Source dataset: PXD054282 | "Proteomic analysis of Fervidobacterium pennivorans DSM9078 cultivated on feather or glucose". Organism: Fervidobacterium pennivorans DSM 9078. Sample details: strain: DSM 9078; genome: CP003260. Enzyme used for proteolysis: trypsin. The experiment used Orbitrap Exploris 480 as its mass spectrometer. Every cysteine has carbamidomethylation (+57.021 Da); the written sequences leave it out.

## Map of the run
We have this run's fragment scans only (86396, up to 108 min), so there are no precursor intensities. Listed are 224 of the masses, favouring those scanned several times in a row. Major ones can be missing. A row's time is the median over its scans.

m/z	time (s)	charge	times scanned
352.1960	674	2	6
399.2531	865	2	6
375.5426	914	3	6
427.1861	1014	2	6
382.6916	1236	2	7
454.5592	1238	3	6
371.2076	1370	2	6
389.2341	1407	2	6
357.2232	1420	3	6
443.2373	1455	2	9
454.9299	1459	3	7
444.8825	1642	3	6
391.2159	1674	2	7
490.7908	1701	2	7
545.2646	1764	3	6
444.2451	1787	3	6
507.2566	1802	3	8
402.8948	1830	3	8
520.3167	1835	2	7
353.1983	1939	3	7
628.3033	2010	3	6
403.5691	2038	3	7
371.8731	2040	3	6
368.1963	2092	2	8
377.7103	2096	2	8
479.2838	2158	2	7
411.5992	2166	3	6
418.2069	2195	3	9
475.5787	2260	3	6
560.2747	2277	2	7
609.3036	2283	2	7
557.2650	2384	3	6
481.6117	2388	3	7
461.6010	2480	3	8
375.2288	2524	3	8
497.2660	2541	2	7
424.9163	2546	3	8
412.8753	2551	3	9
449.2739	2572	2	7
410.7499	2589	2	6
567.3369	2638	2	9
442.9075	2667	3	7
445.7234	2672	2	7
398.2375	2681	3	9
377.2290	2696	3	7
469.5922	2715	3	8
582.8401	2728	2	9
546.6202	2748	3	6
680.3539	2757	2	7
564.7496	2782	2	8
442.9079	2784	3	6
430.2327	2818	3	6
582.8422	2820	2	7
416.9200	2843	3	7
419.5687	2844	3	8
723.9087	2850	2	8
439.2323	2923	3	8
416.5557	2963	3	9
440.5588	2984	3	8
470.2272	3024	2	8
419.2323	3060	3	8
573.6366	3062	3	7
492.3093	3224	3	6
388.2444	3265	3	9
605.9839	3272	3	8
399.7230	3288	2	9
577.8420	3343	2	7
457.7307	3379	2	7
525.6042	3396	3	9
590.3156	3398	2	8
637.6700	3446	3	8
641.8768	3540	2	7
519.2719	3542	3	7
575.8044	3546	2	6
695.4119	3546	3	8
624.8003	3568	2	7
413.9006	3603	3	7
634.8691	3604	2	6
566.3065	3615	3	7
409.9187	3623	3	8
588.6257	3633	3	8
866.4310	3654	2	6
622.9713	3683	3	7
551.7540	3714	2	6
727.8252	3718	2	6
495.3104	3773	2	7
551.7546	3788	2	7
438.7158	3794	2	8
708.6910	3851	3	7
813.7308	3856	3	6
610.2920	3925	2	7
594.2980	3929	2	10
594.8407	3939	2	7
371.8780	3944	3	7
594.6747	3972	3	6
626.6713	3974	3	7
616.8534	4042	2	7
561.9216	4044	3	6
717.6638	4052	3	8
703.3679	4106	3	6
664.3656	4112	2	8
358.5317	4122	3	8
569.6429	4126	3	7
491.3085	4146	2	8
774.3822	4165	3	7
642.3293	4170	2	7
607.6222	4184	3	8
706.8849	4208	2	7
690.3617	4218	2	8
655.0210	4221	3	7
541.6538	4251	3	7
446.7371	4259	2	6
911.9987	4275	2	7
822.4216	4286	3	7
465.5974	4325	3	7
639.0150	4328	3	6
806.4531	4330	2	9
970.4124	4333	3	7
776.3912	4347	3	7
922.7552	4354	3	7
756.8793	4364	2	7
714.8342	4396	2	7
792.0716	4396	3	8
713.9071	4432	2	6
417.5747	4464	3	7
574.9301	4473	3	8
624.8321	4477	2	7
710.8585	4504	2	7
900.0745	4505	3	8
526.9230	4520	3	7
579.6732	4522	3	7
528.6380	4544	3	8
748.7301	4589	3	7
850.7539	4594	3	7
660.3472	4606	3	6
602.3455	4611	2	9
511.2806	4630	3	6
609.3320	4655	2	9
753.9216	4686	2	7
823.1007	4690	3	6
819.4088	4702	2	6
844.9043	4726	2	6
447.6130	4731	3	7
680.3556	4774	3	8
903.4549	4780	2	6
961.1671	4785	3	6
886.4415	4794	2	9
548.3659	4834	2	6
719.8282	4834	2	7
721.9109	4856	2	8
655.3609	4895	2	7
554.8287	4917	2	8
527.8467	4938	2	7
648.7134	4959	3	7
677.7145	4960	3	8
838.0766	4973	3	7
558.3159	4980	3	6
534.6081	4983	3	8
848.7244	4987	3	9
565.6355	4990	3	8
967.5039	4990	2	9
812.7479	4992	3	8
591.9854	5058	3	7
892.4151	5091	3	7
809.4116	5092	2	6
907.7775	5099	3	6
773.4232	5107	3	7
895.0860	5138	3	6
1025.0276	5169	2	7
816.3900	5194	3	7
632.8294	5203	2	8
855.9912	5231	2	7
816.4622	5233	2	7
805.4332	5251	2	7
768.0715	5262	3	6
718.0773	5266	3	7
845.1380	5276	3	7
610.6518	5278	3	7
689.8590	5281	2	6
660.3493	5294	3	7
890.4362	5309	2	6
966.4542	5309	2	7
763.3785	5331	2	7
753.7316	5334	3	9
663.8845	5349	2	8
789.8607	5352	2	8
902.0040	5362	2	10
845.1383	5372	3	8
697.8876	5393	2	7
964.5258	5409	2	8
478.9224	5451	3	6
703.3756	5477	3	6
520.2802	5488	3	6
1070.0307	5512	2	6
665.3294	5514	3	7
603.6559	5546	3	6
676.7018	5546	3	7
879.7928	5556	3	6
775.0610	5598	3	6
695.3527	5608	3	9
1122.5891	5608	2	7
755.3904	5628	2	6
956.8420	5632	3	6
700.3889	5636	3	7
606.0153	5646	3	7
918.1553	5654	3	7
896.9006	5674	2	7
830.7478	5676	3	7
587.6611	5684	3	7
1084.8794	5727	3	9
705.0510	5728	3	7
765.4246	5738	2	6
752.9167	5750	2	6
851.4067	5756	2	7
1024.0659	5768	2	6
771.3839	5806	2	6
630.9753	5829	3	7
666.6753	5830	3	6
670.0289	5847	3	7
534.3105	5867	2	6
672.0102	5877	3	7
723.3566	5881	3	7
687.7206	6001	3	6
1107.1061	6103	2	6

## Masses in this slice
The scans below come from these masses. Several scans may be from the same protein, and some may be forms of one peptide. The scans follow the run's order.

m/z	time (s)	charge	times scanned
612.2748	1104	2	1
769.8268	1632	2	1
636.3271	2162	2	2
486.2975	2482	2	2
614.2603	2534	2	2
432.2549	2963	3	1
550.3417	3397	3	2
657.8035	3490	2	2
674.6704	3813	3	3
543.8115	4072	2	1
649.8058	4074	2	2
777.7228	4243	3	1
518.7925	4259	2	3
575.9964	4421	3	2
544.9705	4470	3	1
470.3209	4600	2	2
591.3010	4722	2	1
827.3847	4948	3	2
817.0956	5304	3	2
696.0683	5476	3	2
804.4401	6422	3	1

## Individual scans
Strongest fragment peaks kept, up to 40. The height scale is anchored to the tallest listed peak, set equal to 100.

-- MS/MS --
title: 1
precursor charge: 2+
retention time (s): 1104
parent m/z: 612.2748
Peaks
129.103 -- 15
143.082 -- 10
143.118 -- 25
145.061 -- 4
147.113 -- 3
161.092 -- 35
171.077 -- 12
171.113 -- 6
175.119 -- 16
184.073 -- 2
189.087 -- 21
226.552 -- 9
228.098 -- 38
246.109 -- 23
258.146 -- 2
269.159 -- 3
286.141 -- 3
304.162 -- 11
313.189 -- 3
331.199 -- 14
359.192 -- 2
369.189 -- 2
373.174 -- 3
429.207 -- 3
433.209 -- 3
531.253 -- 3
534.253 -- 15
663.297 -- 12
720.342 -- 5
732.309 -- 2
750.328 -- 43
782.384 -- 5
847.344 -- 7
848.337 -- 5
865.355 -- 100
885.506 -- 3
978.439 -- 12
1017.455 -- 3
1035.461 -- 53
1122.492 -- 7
Peptide call: TSGIDSETEER
How sure: secure
Lower-ranked matches: none
Protein: ABC-type multidrug transport system, ATPase and permease component (Ferpe_1073, H9UCD6)
Interpreted peaks: int. GI-CO at 143.118 | int. SG at 145.061 | a(2) at 161.092 | b(2)-H2O at 171.077 | int. GI at 171.113 | y(1) at 175.119 | b(2) at 189.087 | b(3)-H2O at 228.098 | b(3) at 246.109 | int. SGI at 258.146 | int. GID at 286.141 | y(2) at 304.162 | a(4) at 331.199 | b(4) at 359.192 | int. SGID at 373.174 | y(3) at 433.209 | y(4) at 534.253 | y(5) at 663.297 | y(6) at 750.328 | y(7)-H2O at 847.344 | y(7)-NH3 at 848.337 | y(7) at 865.355 | y(8) at 978.439 | y(9)-H2O at 1017.455 | y(9) at 1035.461 | y(10) at 1122.492

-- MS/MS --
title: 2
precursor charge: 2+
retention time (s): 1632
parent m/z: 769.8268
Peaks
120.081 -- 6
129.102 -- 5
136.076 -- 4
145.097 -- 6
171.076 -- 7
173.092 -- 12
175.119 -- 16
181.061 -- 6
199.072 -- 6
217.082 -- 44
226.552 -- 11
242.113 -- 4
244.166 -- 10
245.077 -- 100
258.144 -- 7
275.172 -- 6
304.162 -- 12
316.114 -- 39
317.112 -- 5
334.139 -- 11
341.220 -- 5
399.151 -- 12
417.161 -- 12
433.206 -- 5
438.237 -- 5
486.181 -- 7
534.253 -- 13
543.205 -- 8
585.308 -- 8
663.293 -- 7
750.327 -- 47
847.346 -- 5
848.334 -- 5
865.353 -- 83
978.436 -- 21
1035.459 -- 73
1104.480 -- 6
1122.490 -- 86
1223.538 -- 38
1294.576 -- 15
Compared with scan 1, this peptide measures about 315.10 Da heavier. The peaks in common include that scan's y(3), y(4), y(5), y(6), y(7), y(8), y(9) and y(10).
Peptide call: DEATSGIDSETEER
How sure: secure
Lower-ranked matches: none
Protein: ABC-type multidrug transport system, ATPase and permease component (Ferpe_1073, H9UCD6)
Interpreted peaks: int. AT-CO at 145.097 | int. AT at 173.092 | y(1) at 175.119 | a(2) at 217.082 | b(2) at 245.077 | int. SGI at 258.144 | y(2) at 304.162 | b(3) at 316.114 | b(4)-H2O at 399.151 | b(4) at 417.161 | y(3) at 433.206 | b(5)-H2O at 486.181 | y(4) at 534.253 | b(6)-H2O at 543.205 | y(5) at 663.293 | y(6) at 750.327 | y(7)-H2O at 847.346 | y(7)-NH3 at 848.334 | y(7) at 865.353 | y(8) at 978.436 | y(9) at 1035.459 | y(10)-H2O at 1104.480 | y(10) at 1122.490 | y(11) at 1223.538 | y(12) at 1294.576

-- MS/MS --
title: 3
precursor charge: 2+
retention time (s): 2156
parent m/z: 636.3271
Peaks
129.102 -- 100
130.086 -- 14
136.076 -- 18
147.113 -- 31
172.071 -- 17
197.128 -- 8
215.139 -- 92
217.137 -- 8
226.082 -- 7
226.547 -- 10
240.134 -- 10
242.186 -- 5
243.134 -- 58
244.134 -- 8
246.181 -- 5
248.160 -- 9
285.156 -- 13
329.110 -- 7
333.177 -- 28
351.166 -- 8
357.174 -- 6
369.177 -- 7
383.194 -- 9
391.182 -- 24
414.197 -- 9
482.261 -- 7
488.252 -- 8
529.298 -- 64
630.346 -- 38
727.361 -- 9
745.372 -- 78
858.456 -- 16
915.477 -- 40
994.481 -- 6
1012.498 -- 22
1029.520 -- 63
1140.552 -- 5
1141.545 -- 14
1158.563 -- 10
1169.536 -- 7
Peptide call: LENGIDTPVGEK
How sure: secure
Lower-ranked matches: none
Protein: ABC-type multidrug transport system, ATPase and permease component (Ferpe_1073, H9UCD6)
Interpreted peaks: y(1)-H2O at 129.102 | y(1)-NH3 at 130.086 | y(1) at 147.113 | int. NG at 172.071 | int. PV at 197.128 | a(2) at 215.139 | b(2) at 243.134 | int. NGI at 285.156 | y(3) at 333.177 | b(3) at 357.174 | int. PVGE at 383.194 | b(4) at 414.197 | y(5) at 529.298 | y(6) at 630.346 | y(7)-H2O at 727.361 | y(7) at 745.372 | y(8) at 858.456 | y(9) at 915.477 | y(10)-NH3 at 1012.498 | y(10) at 1029.520 | y(11)-H2O at 1140.552 | y(11)-NH3 at 1141.545 | y(11) at 1158.563

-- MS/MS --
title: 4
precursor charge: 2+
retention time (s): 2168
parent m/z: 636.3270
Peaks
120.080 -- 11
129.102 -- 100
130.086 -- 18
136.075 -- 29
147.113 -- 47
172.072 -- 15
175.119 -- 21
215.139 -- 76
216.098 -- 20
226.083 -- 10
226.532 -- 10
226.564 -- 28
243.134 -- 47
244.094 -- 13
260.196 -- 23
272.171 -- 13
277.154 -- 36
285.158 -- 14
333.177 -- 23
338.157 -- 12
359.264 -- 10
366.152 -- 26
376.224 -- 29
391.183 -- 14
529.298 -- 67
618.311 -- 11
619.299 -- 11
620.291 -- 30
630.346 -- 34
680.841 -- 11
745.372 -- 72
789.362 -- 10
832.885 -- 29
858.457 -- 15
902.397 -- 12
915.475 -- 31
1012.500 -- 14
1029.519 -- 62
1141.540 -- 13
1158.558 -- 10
Same precursor as scan 3 and at about the same time. Shared peaks include that scan's y(3), y(5), y(6), y(7), y(8), y(9), y(10) and y(11).
Peptide call: LENGIDTPVGEK
How sure: secure
Lower-ranked matches: none
Protein: ABC-type multidrug transport system, ATPase and permease component (Ferpe_1073, H9UCD6)
Interpreted peaks: y(1)-H2O at 129.102 | y(1)-NH3 at 130.086 | y(1) at 147.113 | int. NG at 172.072 | a(2) at 215.139 | int. EN-CO at 216.098 | int. EN-H2O at 226.083 | b(2) at 243.134 | int. EN at 244.094 | int. NGI at 285.158 | y(3) at 333.177 | y(5) at 529.298 | y(6) at 630.346 | y(7) at 745.372 | y(8) at 858.457 | y(9) at 915.475 | y(10)-NH3 at 1012.500 | y(10) at 1029.519 | y(11)-NH3 at 1141.540 | y(11) at 1158.558

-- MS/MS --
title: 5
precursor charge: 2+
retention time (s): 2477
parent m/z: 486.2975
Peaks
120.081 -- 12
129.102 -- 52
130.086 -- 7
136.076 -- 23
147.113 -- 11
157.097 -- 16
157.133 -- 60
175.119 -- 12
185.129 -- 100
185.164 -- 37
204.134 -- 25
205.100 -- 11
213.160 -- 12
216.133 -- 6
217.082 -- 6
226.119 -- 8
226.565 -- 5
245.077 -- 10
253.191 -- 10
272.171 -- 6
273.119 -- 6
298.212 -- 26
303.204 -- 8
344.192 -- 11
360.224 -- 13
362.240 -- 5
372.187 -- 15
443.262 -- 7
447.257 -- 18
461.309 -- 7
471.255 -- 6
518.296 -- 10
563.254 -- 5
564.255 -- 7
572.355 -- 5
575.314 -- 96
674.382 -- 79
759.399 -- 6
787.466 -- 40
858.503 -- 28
Peptide call: IAIVGASGVGK
How sure: secure
Lower-ranked matches: none
Protein: ABC-type multidrug transport system, ATPase and permease component (Ferpe_1073, H9UCD6)
Interpreted peaks: y(1)-H2O at 129.102 | y(1)-NH3 at 130.086 | y(1) at 147.113 | int. VG at 157.097 | a(2) at 157.133 | b(2) at 185.129 | int. IV-CO at 185.164 | y(2) at 204.134 | int. IV at 213.160 | int. GASG at 273.119 | b(3) at 298.212 | y(3) at 303.204 | y(4) at 360.224 | y(5) at 447.257 | y(6) at 518.296 | y(7) at 575.314 | y(8) at 674.382 | y(9) at 787.466 | y(10) at 858.503

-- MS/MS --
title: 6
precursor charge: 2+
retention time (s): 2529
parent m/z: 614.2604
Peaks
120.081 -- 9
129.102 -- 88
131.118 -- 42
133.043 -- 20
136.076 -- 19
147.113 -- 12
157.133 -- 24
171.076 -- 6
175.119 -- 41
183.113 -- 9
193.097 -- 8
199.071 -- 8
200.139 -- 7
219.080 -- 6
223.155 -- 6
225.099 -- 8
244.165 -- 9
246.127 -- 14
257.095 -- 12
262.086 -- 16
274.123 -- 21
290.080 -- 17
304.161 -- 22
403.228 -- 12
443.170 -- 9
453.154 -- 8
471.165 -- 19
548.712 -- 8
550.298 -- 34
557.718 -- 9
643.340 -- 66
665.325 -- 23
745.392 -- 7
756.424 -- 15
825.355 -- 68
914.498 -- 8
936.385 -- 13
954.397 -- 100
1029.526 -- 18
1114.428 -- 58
Peptide call: ICECDFVER
How sure: secure
Lower-ranked matches: none
Protein: ABC-type multidrug transport system, ATPase and permease component (Ferpe_1073, H9UCD6)
Interpreted peaks: immonium F at 120.081 | immonium C(cam) at 133.043 | y(1) at 175.119 | a(2) at 246.127 | int. CE-CO at 262.086 | b(2) at 274.123 | int. CE at 290.080 | y(2) at 304.161 | y(3) at 403.228 | y(8)-H2O++ at 548.712 | y(4) at 550.298 | y(8)++ at 557.718 | y(5) at 665.325 | y(6) at 825.355 | y(7)-H2O at 936.385 | y(7) at 954.397 | y(8) at 1114.428

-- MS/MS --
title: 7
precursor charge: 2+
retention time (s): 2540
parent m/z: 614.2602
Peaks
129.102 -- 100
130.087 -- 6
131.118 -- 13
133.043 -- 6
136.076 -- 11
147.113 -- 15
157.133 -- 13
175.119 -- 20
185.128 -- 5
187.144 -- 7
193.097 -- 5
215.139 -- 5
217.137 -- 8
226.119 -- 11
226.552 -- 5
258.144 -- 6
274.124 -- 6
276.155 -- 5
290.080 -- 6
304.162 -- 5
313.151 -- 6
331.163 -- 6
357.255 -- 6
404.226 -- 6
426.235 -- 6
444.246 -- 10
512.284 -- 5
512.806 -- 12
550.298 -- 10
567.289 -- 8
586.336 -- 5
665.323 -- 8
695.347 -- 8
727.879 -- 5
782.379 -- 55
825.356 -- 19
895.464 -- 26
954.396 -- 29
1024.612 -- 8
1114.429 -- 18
The same precursor as scan 6 and at about the same time. Recurring here: that scan's b(2), y(1), y(2), y(4), y(5), y(6), y(7) and y(8).
Peptide call: ICECDFVER
How sure: secure
Lower-ranked matches: none
Protein: ABC-type multidrug transport system, ATPase and permease component (Ferpe_1073, H9UCD6)
Interpreted peaks: immonium C(cam) at 133.043 | y(1) at 175.119 | b(2) at 274.124 | y(2) at 304.162 | y(4) at 550.298 | y(5) at 665.323 | y(6) at 825.356 | y(7) at 954.396 | y(8) at 1114.429

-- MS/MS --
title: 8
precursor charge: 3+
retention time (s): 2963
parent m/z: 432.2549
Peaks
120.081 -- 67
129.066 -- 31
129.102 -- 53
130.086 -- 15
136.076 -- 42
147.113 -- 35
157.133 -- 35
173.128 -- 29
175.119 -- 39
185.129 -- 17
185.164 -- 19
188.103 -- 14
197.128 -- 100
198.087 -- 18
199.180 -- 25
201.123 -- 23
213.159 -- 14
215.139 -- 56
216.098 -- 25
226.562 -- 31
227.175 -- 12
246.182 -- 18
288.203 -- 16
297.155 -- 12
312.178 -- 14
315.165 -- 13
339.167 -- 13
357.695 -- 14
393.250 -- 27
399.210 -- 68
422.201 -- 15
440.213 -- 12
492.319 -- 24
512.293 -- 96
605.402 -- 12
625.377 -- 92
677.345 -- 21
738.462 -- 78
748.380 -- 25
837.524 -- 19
Peptide call: EINTVIIISHR
How sure: secure
Lower-ranked matches: none
Protein: ABC-type multidrug transport system, ATPase and permease component (Ferpe_1073, H9UCD6)
Interpreted peaks: y(1) at 175.119 | a(2) at 215.139 | int. NTV-H2O at 297.155 | y(2) at 312.178 | int. NTV at 315.165 | b(3)-H2O at 339.167 | y(3) at 399.210 | b(4)-H2O at 440.213 | y(4) at 512.293 | y(5) at 625.377 | y(6) at 738.462 | y(7) at 837.524

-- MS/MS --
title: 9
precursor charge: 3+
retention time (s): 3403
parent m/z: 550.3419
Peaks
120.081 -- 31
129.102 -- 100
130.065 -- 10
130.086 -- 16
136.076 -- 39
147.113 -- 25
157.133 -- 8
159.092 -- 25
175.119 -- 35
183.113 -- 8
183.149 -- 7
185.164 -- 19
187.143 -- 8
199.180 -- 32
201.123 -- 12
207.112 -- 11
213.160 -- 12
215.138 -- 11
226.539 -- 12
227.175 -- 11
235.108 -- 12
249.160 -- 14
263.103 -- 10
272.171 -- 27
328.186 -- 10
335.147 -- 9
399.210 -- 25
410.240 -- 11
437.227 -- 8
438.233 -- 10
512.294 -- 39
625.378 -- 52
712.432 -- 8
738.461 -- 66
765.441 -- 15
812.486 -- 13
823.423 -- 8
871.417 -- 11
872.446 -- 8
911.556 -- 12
Relative to scan 8, the neutral mass is about 354.26 Da heavier. Recurring here: that scan's y(1), y(3), y(4), y(5) and y(6).
Peptide call: ILKEINTVIIISHR
How sure: secure
Lower-ranked matches: none
Protein: ABC-type multidrug transport system, ATPase and permease component (Ferpe_1073, H9UCD6)
Interpreted peaks: y(1) at 175.119 | a(2) at 199.180 | b(2) at 227.175 | y(3) at 399.210 | y(4) at 512.294 | y(5) at 625.378 | y(6) at 738.461 | b(7) at 812.486 | b(8) at 911.556

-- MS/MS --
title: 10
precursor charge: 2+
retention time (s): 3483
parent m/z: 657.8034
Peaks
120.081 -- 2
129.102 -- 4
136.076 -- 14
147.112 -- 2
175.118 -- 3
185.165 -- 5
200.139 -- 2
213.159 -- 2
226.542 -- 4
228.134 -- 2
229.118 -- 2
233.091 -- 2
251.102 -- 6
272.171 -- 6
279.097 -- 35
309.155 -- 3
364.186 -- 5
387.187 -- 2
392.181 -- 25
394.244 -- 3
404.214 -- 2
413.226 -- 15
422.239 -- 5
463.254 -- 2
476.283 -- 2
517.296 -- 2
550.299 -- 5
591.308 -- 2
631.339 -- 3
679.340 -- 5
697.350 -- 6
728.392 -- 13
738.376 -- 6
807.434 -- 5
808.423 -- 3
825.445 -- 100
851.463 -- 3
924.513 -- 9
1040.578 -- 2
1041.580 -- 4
Peptide call: SNDM[Oxidation]LFDTSIR
How sure: probable
Lower-ranked matches: none
Protein: ABC-type multidrug transport system, ATPase and permease component (Ferpe_1073, H9UCD6)
Interpreted peaks: immonium F at 120.081 | y(1) at 175.118 | y(4) at 476.283 | y(5) at 591.308 | y(6) at 738.376 | y(7) at 851.463
Likely interfering peptide: YDIVPPNIQEK (2+), giving y(1) at 147.112 | b(2) at 279.097 | b(3) at 392.181 | y(3) at 404.214 | y(4) at 517.296 | y(5) at 631.339 | y(6) at 728.392 | y(7) at 825.445 | y(8) at 924.513

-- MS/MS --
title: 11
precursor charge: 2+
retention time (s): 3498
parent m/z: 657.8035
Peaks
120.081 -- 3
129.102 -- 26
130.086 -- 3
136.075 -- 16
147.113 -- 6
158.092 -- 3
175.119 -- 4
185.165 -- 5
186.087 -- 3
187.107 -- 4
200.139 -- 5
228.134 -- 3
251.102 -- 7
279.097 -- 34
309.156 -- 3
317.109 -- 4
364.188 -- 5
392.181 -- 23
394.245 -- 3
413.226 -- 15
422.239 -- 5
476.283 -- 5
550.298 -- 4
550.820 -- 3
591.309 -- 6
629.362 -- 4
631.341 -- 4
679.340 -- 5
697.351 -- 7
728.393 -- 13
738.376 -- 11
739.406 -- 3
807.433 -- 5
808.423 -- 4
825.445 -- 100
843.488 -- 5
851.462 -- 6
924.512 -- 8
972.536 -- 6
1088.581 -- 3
The same precursor as scan 10 and at about the same time. Recurring here: scan 10's y(1), y(4), y(5), y(6) and y(7).
Peptide call: SNDM[Oxidation]LFDTSIR
How sure: probable
Lower-ranked matches: none
Protein: ABC-type multidrug transport system, ATPase and permease component (Ferpe_1073, H9UCD6)
Interpreted peaks: immonium F at 120.081 | y(1)-NH3 at 158.092 | y(1) at 175.119 | b(3) at 317.109 | y(4) at 476.283 | y(5) at 591.309 | y(6) at 738.376 | y(7) at 851.462
Likely interfering peptide: YDIVPPNIQEK (2+), giving y(1) at 147.113 | b(2) at 279.097 | b(3) at 392.181 | y(5) at 631.341 | y(6) at 728.393 | y(7) at 825.445 | y(8) at 924.512

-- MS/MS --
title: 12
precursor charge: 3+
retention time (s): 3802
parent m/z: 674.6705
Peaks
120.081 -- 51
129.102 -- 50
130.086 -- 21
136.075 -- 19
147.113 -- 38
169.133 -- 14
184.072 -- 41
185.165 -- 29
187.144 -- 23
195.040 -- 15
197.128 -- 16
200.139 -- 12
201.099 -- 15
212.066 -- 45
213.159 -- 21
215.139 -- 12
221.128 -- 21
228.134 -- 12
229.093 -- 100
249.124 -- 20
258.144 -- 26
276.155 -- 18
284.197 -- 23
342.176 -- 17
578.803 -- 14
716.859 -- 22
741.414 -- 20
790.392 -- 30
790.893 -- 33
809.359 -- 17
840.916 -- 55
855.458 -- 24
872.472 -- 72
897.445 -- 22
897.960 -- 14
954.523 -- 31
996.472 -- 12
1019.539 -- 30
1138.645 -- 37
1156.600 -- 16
Peptide call: NNITFFEHFPKEEIEK
How sure: secure
Lower-ranked matches: none
Protein: ABC-type multidrug transport system, ATPase and permease component (Ferpe_1073, H9UCD6)
Interpreted peaks: immonium F at 120.081 | y(1)-H2O at 129.102 | y(1)-NH3 at 130.086 | y(1) at 147.113 | int. IT-CO at 187.144 | int. IT-H2O at 197.128 | int. NI-CO at 200.139 | a(2) at 201.099 | b(2)-NH3 at 212.066 | int. IT at 215.139 | int. TF-CO at 221.128 | int. NI at 228.134 | b(2) at 229.093 | int. TF at 249.124 | y(2)-H2O at 258.144 | y(2) at 276.155 | b(3) at 342.176 | y(9)++ at 578.803 | y(11)++ at 716.859 | y(12)++ at 790.392 | y(12)++ M+1 at 790.893 | y(13)++ at 840.916 | y(7) at 872.472 | y(8) at 1019.539 | y(9) at 1156.600

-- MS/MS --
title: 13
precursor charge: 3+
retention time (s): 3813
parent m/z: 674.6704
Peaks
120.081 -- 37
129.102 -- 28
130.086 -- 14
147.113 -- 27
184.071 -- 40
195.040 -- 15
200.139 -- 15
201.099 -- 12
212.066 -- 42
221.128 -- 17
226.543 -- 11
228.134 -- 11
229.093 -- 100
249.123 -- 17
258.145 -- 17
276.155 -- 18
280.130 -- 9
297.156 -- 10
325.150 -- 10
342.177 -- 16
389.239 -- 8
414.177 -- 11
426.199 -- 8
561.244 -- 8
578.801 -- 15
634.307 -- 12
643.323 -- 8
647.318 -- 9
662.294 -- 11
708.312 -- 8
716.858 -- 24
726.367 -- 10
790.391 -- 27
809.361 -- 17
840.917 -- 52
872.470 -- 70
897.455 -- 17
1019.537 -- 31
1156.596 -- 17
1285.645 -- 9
Same precursor as scan 12 and at about the same time. Shared peaks include that scan's y(2), y(7), y(8), y(9), y(9)++, y(11)++, y(12)++ and y(13)++.
Peptide call: NNITFFEHFPKEEIEK
How sure: secure
Lower-ranked matches: none
Protein: ABC-type multidrug transport system, ATPase and permease component (Ferpe_1073, H9UCD6)
Interpreted peaks: immonium F at 120.081 | y(1)-H2O at 129.102 | y(1)-NH3 at 130.086 | y(1) at 147.113 | int. NI-CO at 200.139 | a(2) at 201.099 | b(2)-NH3 at 212.066 | int. TF-CO at 221.128 | int. NI at 228.134 | b(2) at 229.093 | int. TF at 249.123 | y(2)-H2O at 258.145 | y(2) at 276.155 | b(3)-NH3 at 325.150 | b(3) at 342.177 | y(3) at 389.239 | int. FEH at 414.177 | b(4)-NH3 at 426.199 | int. FFEH at 561.244 | y(9)++ at 578.801 | y(10)++ at 643.323 | y(5) at 647.318 | y(11)++ at 716.858 | int. PKEEIE at 726.367 | y(12)++ at 790.391 | y(13)++ at 840.917 | y(7) at 872.470 | y(14)++ at 897.455 | y(8) at 1019.537 | y(9) at 1156.596 | y(10) at 1285.645

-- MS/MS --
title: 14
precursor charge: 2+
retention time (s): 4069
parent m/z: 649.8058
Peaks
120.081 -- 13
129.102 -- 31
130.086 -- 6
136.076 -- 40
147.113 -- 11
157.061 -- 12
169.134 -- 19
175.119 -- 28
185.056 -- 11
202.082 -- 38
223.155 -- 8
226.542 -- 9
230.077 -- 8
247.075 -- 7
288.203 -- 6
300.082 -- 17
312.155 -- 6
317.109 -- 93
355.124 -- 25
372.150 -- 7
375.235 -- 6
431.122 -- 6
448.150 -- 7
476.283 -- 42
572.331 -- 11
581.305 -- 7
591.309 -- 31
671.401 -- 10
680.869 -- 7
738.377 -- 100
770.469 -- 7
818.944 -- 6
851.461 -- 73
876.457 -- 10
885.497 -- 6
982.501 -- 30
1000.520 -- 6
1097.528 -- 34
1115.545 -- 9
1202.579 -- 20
Compared with scan 10, this peptide measures about 16.00 Da lighter. Shared peaks include that scan's y(1), y(4), y(5), y(6) and y(7).
Peptide call: SNDMLFDTSIR
How sure: secure
Lower-ranked matches: none
Protein: ABC-type multidrug transport system, ATPase and permease component (Ferpe_1073, H9UCD6)
Interpreted peaks: immonium F at 120.081 | y(1) at 175.119 | b(2)-NH3 at 185.056 | b(2) at 202.082 | int. ND at 230.077 | int. DM at 247.075 | y(2) at 288.203 | b(3)-NH3 at 300.082 | b(3) at 317.109 | y(3) at 375.235 | b(4)-NH3 at 431.122 | b(4) at 448.150 | y(4) at 476.283 | y(5) at 591.309 | y(6) at 738.377 | y(7) at 851.461 | y(8) at 982.501 | y(9) at 1097.528

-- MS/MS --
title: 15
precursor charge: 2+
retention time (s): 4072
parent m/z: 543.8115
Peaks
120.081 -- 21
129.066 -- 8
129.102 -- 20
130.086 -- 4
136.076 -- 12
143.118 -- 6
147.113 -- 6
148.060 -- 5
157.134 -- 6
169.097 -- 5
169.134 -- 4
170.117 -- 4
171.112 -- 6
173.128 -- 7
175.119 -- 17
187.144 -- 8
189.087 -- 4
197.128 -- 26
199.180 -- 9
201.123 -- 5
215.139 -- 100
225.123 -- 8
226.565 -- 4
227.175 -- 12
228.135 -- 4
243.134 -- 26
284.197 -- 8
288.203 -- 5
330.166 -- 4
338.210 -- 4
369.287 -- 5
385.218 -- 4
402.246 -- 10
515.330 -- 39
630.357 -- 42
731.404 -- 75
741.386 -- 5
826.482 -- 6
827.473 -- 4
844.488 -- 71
Peptide call: EILTDLNLR
How sure: secure
Lower-ranked matches: none
Protein: ABC-type multidrug transport system, ATPase and permease component (Ferpe_1073, H9UCD6)
Interpreted peaks: y(1) at 175.119 | int. IL-CO at 199.180 | a(2) at 215.139 | b(2)-H2O at 225.123 | int. IL at 227.175 | int. LN at 228.135 | b(2) at 243.134 | y(2) at 288.203 | int. LTD at 330.166 | b(3)-H2O at 338.210 | y(3)-NH3 at 385.218 | y(3) at 402.246 | y(4) at 515.330 | y(5) at 630.357 | y(6) at 731.404 | y(7)-H2O at 826.482 | y(7) at 844.488

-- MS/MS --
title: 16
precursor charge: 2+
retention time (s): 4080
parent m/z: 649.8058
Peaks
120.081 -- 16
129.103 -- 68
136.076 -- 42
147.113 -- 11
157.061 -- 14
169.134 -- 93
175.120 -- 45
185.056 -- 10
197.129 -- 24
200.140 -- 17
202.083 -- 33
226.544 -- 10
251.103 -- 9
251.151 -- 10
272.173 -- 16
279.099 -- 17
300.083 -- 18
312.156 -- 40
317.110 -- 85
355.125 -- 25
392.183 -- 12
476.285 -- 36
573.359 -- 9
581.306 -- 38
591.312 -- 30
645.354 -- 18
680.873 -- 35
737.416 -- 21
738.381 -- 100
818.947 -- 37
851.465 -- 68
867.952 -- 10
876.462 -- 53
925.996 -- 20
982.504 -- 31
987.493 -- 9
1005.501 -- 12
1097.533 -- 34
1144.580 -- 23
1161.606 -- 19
The same precursor as scan 14 and at about the same time. Shared peaks include scan 14's b(3), y(1), y(4), y(5), y(6), y(7), y(8) and y(9).
Peptide call: SNDMLFDTSIR
How sure: secure
Lower-ranked matches: none
Protein: ABC-type multidrug transport system, ATPase and permease component (Ferpe_1073, H9UCD6)
Interpreted peaks: immonium F at 120.081 | y(1) at 175.120 | b(2)-NH3 at 185.056 | b(2) at 202.083 | b(3)-NH3 at 300.083 | b(3) at 317.110 | y(4) at 476.285 | y(5) at 591.312 | y(6) at 738.381 | y(7) at 851.465 | y(8) at 982.504 | y(9) at 1097.533

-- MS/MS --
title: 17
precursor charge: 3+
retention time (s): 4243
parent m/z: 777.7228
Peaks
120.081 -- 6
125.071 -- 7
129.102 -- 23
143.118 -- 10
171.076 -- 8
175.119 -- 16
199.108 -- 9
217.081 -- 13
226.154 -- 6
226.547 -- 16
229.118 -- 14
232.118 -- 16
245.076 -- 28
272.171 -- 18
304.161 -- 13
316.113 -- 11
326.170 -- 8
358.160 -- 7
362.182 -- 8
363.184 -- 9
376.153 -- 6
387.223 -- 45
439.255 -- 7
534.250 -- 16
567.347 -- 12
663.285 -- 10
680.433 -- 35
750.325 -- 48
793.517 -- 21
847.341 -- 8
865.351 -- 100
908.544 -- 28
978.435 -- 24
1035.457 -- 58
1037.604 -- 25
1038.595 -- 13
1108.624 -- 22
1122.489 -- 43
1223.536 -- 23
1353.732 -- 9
Relative to scan 2, the neutral mass is about 792.51 Da heavier. The peaks in common include scan 2's y(2), y(4), y(6), y(7), y(8), y(9), y(10) and y(11). Shifted by that mass: scan 2's b(3) to 1108.624 (b(10) here).
Peptide call: KPEVLILDEATSGIDSETEER
How sure: secure
Lower-ranked matches: none
Protein: ABC-type multidrug transport system, ATPase and permease component (Ferpe_1073, H9UCD6)
Interpreted peaks: y(1) at 175.119 | int. SE at 217.081 | b(2) at 226.154 | int. EV at 229.118 | int. DE at 245.076 | y(2) at 304.161 | int. DEA at 316.113 | int. PEV at 326.170 | int. LDE at 358.160 | int. PEVL at 439.255 | y(4) at 534.250 | b(5) at 567.347 | b(6) at 680.433 | y(6) at 750.325 | b(7) at 793.517 | y(7)-H2O at 847.341 | y(7) at 865.351 | b(8) at 908.544 | y(8) at 978.435 | y(9) at 1035.457 | b(10) at 1108.624 | y(10) at 1122.489 | y(11) at 1223.536 | b(13) at 1353.732

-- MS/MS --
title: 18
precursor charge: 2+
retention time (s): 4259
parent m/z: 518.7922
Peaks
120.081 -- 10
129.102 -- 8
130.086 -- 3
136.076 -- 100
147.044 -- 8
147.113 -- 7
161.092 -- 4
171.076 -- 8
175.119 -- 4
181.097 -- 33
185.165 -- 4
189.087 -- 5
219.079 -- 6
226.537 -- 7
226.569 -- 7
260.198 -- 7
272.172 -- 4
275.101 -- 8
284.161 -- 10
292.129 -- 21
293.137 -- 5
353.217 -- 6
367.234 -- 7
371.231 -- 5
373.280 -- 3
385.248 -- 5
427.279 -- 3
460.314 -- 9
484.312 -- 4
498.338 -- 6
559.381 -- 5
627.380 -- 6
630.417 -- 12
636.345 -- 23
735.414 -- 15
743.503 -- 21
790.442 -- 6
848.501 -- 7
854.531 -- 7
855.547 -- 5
Peptide call: STLVSLFNR
How sure: secure
Lower-ranked matches: none
Protein: ABC-type multidrug transport system, ATPase and permease component (Ferpe_1073, H9UCD6)
Interpreted peaks: immonium F at 120.081 | a(2) at 161.092 | b(2)-H2O at 171.076 | y(1) at 175.119 | b(2) at 189.087 | b(3)-H2O at 284.161 | y(5) at 636.345 | y(6) at 735.414 | y(7) at 848.501
Likely interfering peptide: YQLAVSLLK (2+), giving y(1) at 147.113 | y(2) at 260.198 | b(2) at 292.129 | y(3) at 373.280 | y(4) at 460.314 | y(5) at 559.381 | y(6) at 630.417 | y(7) at 743.503

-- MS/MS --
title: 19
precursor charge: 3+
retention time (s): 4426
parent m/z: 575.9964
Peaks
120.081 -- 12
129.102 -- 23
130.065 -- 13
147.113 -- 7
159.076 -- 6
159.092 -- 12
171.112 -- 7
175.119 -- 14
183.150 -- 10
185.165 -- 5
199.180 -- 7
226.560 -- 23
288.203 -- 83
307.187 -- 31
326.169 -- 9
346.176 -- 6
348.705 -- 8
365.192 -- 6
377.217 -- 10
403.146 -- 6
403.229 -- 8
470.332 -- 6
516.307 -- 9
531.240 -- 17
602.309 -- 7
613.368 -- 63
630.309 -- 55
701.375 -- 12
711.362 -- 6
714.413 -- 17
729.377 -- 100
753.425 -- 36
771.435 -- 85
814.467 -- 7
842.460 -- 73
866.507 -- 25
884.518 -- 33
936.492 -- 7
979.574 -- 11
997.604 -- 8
Peptide call: not identified

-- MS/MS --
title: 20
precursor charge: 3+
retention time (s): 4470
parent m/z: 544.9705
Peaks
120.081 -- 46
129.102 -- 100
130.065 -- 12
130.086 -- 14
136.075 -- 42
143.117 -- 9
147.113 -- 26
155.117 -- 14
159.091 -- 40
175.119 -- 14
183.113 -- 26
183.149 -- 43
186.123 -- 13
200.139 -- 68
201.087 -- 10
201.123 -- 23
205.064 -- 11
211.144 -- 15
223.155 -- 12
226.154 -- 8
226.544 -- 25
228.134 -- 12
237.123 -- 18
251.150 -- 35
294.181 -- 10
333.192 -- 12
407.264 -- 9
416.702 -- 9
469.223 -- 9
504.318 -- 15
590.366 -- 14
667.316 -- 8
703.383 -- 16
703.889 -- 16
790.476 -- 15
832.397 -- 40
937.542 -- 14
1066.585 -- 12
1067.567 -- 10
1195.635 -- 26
Peptide call: NIPIEEFSLSSLRK
How sure: secure
Lower-ranked matches: none
Protein: ABC-type multidrug transport system, ATPase and permease component (Ferpe_1073, H9UCD6)
Interpreted peaks: immonium F at 120.081 | y(1)-H2O at 129.102 | y(1)-NH3 at 130.086 | y(1) at 147.113 | a(2) at 200.139 | b(2) at 228.134 | y(5) at 590.366 | y(12)++ at 703.383 | y(12)++ M+1 at 703.889 | y(7) at 790.476 | y(8) at 937.542 | y(9) at 1066.585 | y(10) at 1195.635

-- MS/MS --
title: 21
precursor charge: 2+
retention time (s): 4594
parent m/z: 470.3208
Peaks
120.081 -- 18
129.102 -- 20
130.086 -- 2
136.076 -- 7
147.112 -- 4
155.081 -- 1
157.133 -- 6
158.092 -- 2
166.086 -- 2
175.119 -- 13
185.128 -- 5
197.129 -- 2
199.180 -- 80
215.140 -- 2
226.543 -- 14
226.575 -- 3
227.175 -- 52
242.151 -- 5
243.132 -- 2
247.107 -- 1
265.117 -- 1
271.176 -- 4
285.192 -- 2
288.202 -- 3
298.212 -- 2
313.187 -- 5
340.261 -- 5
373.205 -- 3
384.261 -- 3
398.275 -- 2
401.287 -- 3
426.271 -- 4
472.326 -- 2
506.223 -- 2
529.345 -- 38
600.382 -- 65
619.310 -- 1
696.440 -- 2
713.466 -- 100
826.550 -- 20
Peptide call: ILLAGALLR
How sure: secure
Lower-ranked matches: none
Protein: ABC-type multidrug transport system, ATPase and permease component (Ferpe_1073, H9UCD6)
Interpreted peaks: int. LA-CO at 157.133 | y(1)-NH3 at 158.092 | y(1) at 175.119 | int. LA at 185.128 | a(2) at 199.180 | b(2) at 227.175 | int. LAG at 242.151 | y(2)-NH3 at 271.176 | y(2) at 288.202 | int. LLA at 298.212 | int. LAGA at 313.187 | b(3) at 340.261 | y(3)-NH3 at 384.261 | y(3) at 401.287 | y(4) at 472.326 | y(5) at 529.345 | y(6) at 600.382 | y(7)-NH3 at 696.440 | y(7) at 713.466 | y(8) at 826.550

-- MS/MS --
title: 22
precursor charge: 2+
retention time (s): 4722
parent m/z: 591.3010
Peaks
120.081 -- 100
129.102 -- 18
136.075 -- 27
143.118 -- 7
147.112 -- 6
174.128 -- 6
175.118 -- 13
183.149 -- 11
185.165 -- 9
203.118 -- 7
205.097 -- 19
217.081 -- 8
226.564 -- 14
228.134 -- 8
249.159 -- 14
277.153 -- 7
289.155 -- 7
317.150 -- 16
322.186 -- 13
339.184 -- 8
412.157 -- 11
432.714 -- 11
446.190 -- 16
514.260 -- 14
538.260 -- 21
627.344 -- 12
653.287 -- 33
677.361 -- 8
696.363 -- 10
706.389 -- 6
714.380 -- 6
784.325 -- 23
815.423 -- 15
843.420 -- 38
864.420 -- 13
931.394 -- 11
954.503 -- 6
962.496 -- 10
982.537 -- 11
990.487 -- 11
Peptide call: unknown
A peptide near this m/z would explain some peaks: IRDEISEFMDSEFR (3+), giving y(1) at 175.118 | y(2) at 322.186 | b(4) at 514.260 | y(4) at 538.260 | b(5) at 627.344 | y(5) at 653.287 | b(6) at 714.380 | y(6) at 784.325 | b(7) at 843.420 | y(7) at 931.394 | b(8) at 990.487

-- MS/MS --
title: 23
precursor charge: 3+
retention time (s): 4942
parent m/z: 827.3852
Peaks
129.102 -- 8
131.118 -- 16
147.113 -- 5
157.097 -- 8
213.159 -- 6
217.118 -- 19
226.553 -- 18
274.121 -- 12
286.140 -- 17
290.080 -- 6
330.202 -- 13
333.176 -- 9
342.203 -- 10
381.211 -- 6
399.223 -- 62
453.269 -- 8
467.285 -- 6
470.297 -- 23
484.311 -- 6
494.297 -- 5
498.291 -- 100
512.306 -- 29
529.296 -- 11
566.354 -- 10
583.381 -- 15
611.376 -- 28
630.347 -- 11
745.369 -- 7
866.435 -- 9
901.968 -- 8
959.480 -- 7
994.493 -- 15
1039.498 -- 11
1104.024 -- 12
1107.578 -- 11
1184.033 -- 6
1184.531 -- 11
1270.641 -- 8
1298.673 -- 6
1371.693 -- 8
Relative to scan 3, the neutral mass is about 1208.49 Da heavier. Shared peaks include scan 3's y(1), y(3), y(5), y(6) and y(7).
Peptide call: ICECDFVERLENGIDTPVGEK
How sure: secure
Lower-ranked matches: none
Protein: ABC-type multidrug transport system, ATPase and permease component (Ferpe_1073, H9UCD6)
Interpreted peaks: y(1)-H2O at 129.102 | y(1) at 147.113 | b(2) at 274.121 | y(3) at 333.176 | y(5) at 529.296 | y(6) at 630.347 | y(7) at 745.369 | y(16)++ at 901.968 | y(17)++ at 959.480 | y(18)++ at 1039.498 | y(19)++ at 1104.024 | y(20)++ at 1184.033 | y(20)++ M+1 at 1184.531
Likely interfering peptide: LGITYLQQETSVFR (2+), giving y(7) at 866.435 | y(8) at 994.493 | y(9) at 1107.578 | y(10) at 1270.641 | y(11) at 1371.693

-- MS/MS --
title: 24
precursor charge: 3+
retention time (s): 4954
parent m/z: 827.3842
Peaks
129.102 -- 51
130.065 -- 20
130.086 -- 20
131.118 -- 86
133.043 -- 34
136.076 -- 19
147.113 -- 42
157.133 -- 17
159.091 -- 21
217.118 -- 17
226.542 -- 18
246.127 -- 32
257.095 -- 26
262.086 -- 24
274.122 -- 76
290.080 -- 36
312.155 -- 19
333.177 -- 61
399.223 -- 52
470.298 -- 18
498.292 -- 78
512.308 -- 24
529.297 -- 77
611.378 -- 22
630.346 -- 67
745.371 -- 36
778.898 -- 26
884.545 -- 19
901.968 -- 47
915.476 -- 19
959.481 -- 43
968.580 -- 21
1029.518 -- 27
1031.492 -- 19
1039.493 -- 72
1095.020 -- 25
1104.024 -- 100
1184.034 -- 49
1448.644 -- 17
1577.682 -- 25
The same precursor as scan 23 and at about the same time. Shared peaks include that scan's y(5), y(6), y(7), y(16)++, y(17)++, y(18)++, y(19)++ and y(20)++.
Peptide call: ICECDFVERLENGIDTPVGEK
How sure: secure
Lower-ranked matches: none
Protein: ABC-type multidrug transport system, ATPase and permease component (Ferpe_1073, H9UCD6)
Interpreted peaks: y(1)-H2O at 129.102 | y(1)-NH3 at 130.086 | immonium C(cam) at 133.043 | y(1) at 147.113 | a(2) at 246.127 | int. CE-CO at 262.086 | b(2) at 274.122 | int. CE at 290.080 | y(3) at 333.177 | y(5) at 529.297 | y(6) at 630.346 | y(7) at 745.371 | y(14)++ at 778.898 | y(16)++ at 901.968 | y(9) at 915.476 | y(17)++ at 959.481 | y(10) at 1029.518 | y(18)++ at 1039.493 | y(19)-H2O++ at 1095.020 | y(19)++ at 1104.024 | y(20)++ at 1184.034

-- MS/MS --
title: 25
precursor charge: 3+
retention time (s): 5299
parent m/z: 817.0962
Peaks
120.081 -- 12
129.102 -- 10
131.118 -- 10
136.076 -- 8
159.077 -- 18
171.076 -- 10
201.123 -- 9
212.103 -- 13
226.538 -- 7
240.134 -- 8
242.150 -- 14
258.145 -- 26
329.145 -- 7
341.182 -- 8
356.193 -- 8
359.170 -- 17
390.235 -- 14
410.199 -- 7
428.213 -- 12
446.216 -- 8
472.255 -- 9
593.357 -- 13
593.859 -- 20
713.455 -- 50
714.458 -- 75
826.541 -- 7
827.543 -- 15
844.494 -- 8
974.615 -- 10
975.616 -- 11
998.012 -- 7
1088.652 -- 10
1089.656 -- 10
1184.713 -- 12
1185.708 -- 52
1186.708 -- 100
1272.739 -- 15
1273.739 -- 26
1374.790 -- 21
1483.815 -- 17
Peptide call: LQNVSFNYPDGKEILTDLNLR
How sure: probable
Lower-ranked matches: none
Protein: ABC-type multidrug transport system, ATPase and permease component (Ferpe_1073, H9UCD6)
Interpreted peaks: immonium F at 120.081 | immonium Y at 136.076 | b(2) at 242.150 | b(3) at 356.193 | y(7) at 844.494 | y(17)++ at 998.012 | y(13) at 1483.815

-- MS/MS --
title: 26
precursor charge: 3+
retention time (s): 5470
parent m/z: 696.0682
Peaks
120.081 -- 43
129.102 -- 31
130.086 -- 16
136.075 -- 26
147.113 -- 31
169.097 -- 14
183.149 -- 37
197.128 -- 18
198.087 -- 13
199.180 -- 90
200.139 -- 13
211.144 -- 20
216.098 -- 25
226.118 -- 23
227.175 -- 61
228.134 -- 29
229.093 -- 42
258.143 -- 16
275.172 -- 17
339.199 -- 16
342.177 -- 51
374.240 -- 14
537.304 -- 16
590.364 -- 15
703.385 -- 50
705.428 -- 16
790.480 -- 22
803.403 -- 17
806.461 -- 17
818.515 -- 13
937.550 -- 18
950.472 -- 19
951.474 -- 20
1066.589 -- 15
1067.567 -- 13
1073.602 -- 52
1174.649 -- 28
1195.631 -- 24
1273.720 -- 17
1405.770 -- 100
Compared with scan 20, the neutral mass is about 453.29 Da heavier. Shared peaks include scan 20's y(1), y(5), y(7), y(8), y(9), y(10) and y(12)++.
Peptide call: ILINNIPIEEFSLSSLRK
How sure: probable
Lower-ranked matches: none
Protein: ABC-type multidrug transport system, ATPase and permease component (Ferpe_1073, H9UCD6)
Interpreted peaks: immonium F at 120.081 | y(1)-H2O at 129.102 | y(1)-NH3 at 130.086 | y(1) at 147.113 | int. IP-CO at 183.149 | a(2) at 199.180 | y(3)-NH3++ at 200.139 | int. IP at 211.144 | b(2) at 227.175 | int. IN at 228.134 | int. NN at 229.093 | int. INN at 342.177 | y(5) at 590.364 | y(12)++ at 703.385 | y(7) at 790.480 | y(8) at 937.550 | y(9) at 1066.589 | y(10) at 1195.631 | y(12) at 1405.770

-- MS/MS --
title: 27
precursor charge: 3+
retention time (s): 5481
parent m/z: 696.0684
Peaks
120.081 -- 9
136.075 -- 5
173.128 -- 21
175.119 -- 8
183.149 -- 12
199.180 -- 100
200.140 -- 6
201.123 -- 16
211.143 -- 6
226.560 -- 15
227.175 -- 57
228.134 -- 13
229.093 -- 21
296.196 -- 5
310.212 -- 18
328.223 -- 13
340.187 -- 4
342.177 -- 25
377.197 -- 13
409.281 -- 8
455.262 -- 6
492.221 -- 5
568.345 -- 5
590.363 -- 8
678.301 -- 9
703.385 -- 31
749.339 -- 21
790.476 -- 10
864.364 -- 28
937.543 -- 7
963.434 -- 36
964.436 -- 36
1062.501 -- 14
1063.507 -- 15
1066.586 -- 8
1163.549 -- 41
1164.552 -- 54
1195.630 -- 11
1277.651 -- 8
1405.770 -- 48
The same precursor as scan 26 and at about the same time. The peaks in common include scan 26's b(2), y(5), y(7), y(8), y(9), y(10), y(12) and y(12)++.
Peptide call: ILINNIPIEEFSLSSLRK
How sure: probable
Lower-ranked matches: none
Protein: ABC-type multidrug transport system, ATPase and permease component (Ferpe_1073, H9UCD6)
Interpreted peaks: immonium F at 120.081 | a(2) at 199.180 | y(3)-NH3++ at 200.140 | b(2) at 227.175 | int. PIE at 340.187 | int. INN at 342.177 | int. LINN at 455.262 | b(5) at 568.345 | y(5) at 590.363 | y(12)++ at 703.385 | y(7) at 790.476 | y(8) at 937.543 | y(9) at 1066.586 | y(10) at 1195.630 | y(12) at 1405.770
Likely interfering peptide: IITVVDAWDAMR (2+), giving y(1) at 175.119 | b(3) at 328.223 | y(3) at 377.197 | y(4) at 492.221 | y(5) at 678.301 | y(6) at 749.339 | y(7) at 864.364 | y(8) at 963.434 | y(9) at 1062.501 | y(10) at 1163.549

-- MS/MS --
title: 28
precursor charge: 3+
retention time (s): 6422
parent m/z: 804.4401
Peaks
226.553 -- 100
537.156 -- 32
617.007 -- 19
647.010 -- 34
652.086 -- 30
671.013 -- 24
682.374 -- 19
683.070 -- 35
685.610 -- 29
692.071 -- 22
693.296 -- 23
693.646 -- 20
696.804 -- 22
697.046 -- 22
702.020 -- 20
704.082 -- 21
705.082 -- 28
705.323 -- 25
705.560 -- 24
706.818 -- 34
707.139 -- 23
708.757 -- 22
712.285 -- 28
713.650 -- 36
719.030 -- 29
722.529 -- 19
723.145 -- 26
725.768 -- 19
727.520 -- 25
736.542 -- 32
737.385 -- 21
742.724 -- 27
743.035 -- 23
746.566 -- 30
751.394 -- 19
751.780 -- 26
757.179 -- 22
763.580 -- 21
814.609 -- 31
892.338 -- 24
Peptide call: unknown

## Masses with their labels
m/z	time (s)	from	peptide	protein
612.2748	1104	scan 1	TSGIDSETEER	ABC-type multidrug transport system, ATPase and permease component (H9UCD6)
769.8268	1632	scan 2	DEATSGIDSETEER	ABC-type multidrug transport system, ATPase and permease component (H9UCD6)
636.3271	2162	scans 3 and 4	LENGIDTPVGEK	ABC-type multidrug transport system, ATPase and permease component (H9UCD6)
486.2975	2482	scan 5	IAIVGASGVGK	ABC-type multidrug transport system, ATPase and permease component (H9UCD6)
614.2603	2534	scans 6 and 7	ICECDFVER	ABC-type multidrug transport system, ATPase and permease component (H9UCD6)
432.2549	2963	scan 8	EINTVIIISHR	ABC-type multidrug transport system, ATPase and permease component (H9UCD6)
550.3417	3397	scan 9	ILKEINTVIIISHR	ABC-type multidrug transport system, ATPase and permease component (H9UCD6)
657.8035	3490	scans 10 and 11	SNDM[Oxidation]LFDTSIR	ABC-type multidrug transport system, ATPase and permease component (H9UCD6)
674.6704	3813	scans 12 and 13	NNITFFEHFPKEEIEK	ABC-type multidrug transport system, ATPase and permease component (H9UCD6)
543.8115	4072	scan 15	EILTDLNLR	ABC-type multidrug transport system, ATPase and permease component (H9UCD6)
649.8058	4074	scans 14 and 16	SNDMLFDTSIR	ABC-type multidrug transport system, ATPase and permease component (H9UCD6)
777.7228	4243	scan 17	KPEVLILDEATSGIDSETEER	ABC-type multidrug transport system, ATPase and permease component (H9UCD6)
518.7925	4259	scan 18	STLVSLFNR	ABC-type multidrug transport system, ATPase and permease component (H9UCD6)
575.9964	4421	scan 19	unknown	-
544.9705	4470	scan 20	NIPIEEFSLSSLRK	ABC-type multidrug transport system, ATPase and permease component (H9UCD6)
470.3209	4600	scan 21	ILLAGALLR	ABC-type multidrug transport system, ATPase and permease component (H9UCD6)
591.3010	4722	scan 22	unknown	-
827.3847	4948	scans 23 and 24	ICECDFVERLENGIDTPVGEK	ABC-type multidrug transport system, ATPase and permease component (H9UCD6)
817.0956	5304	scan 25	LQNVSFNYPDGKEILTDLNLR	ABC-type multidrug transport system, ATPase and permease component (H9UCD6)
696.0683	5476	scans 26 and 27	ILINNIPIEEFSLSSLRK	ABC-type multidrug transport system, ATPase and permease component (H9UCD6)
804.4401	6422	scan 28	unknown	-

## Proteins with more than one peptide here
- Scans 1, 2, 3, 4, 5, 6, 7, 8, 9, 10, 11, 12, 13, 14, 15, 16, 17, 18, 20, 21, 23, 24, 25, 26 and 27: 17 peptides of ABC-type multidrug transport system, ATPase and permease component (Ferpe_1073, H9UCD6). These scans cover residues 332-352, 359-378, 387-404, 411-437, 441-461, 473-502 and 507-520 of its 564 residues.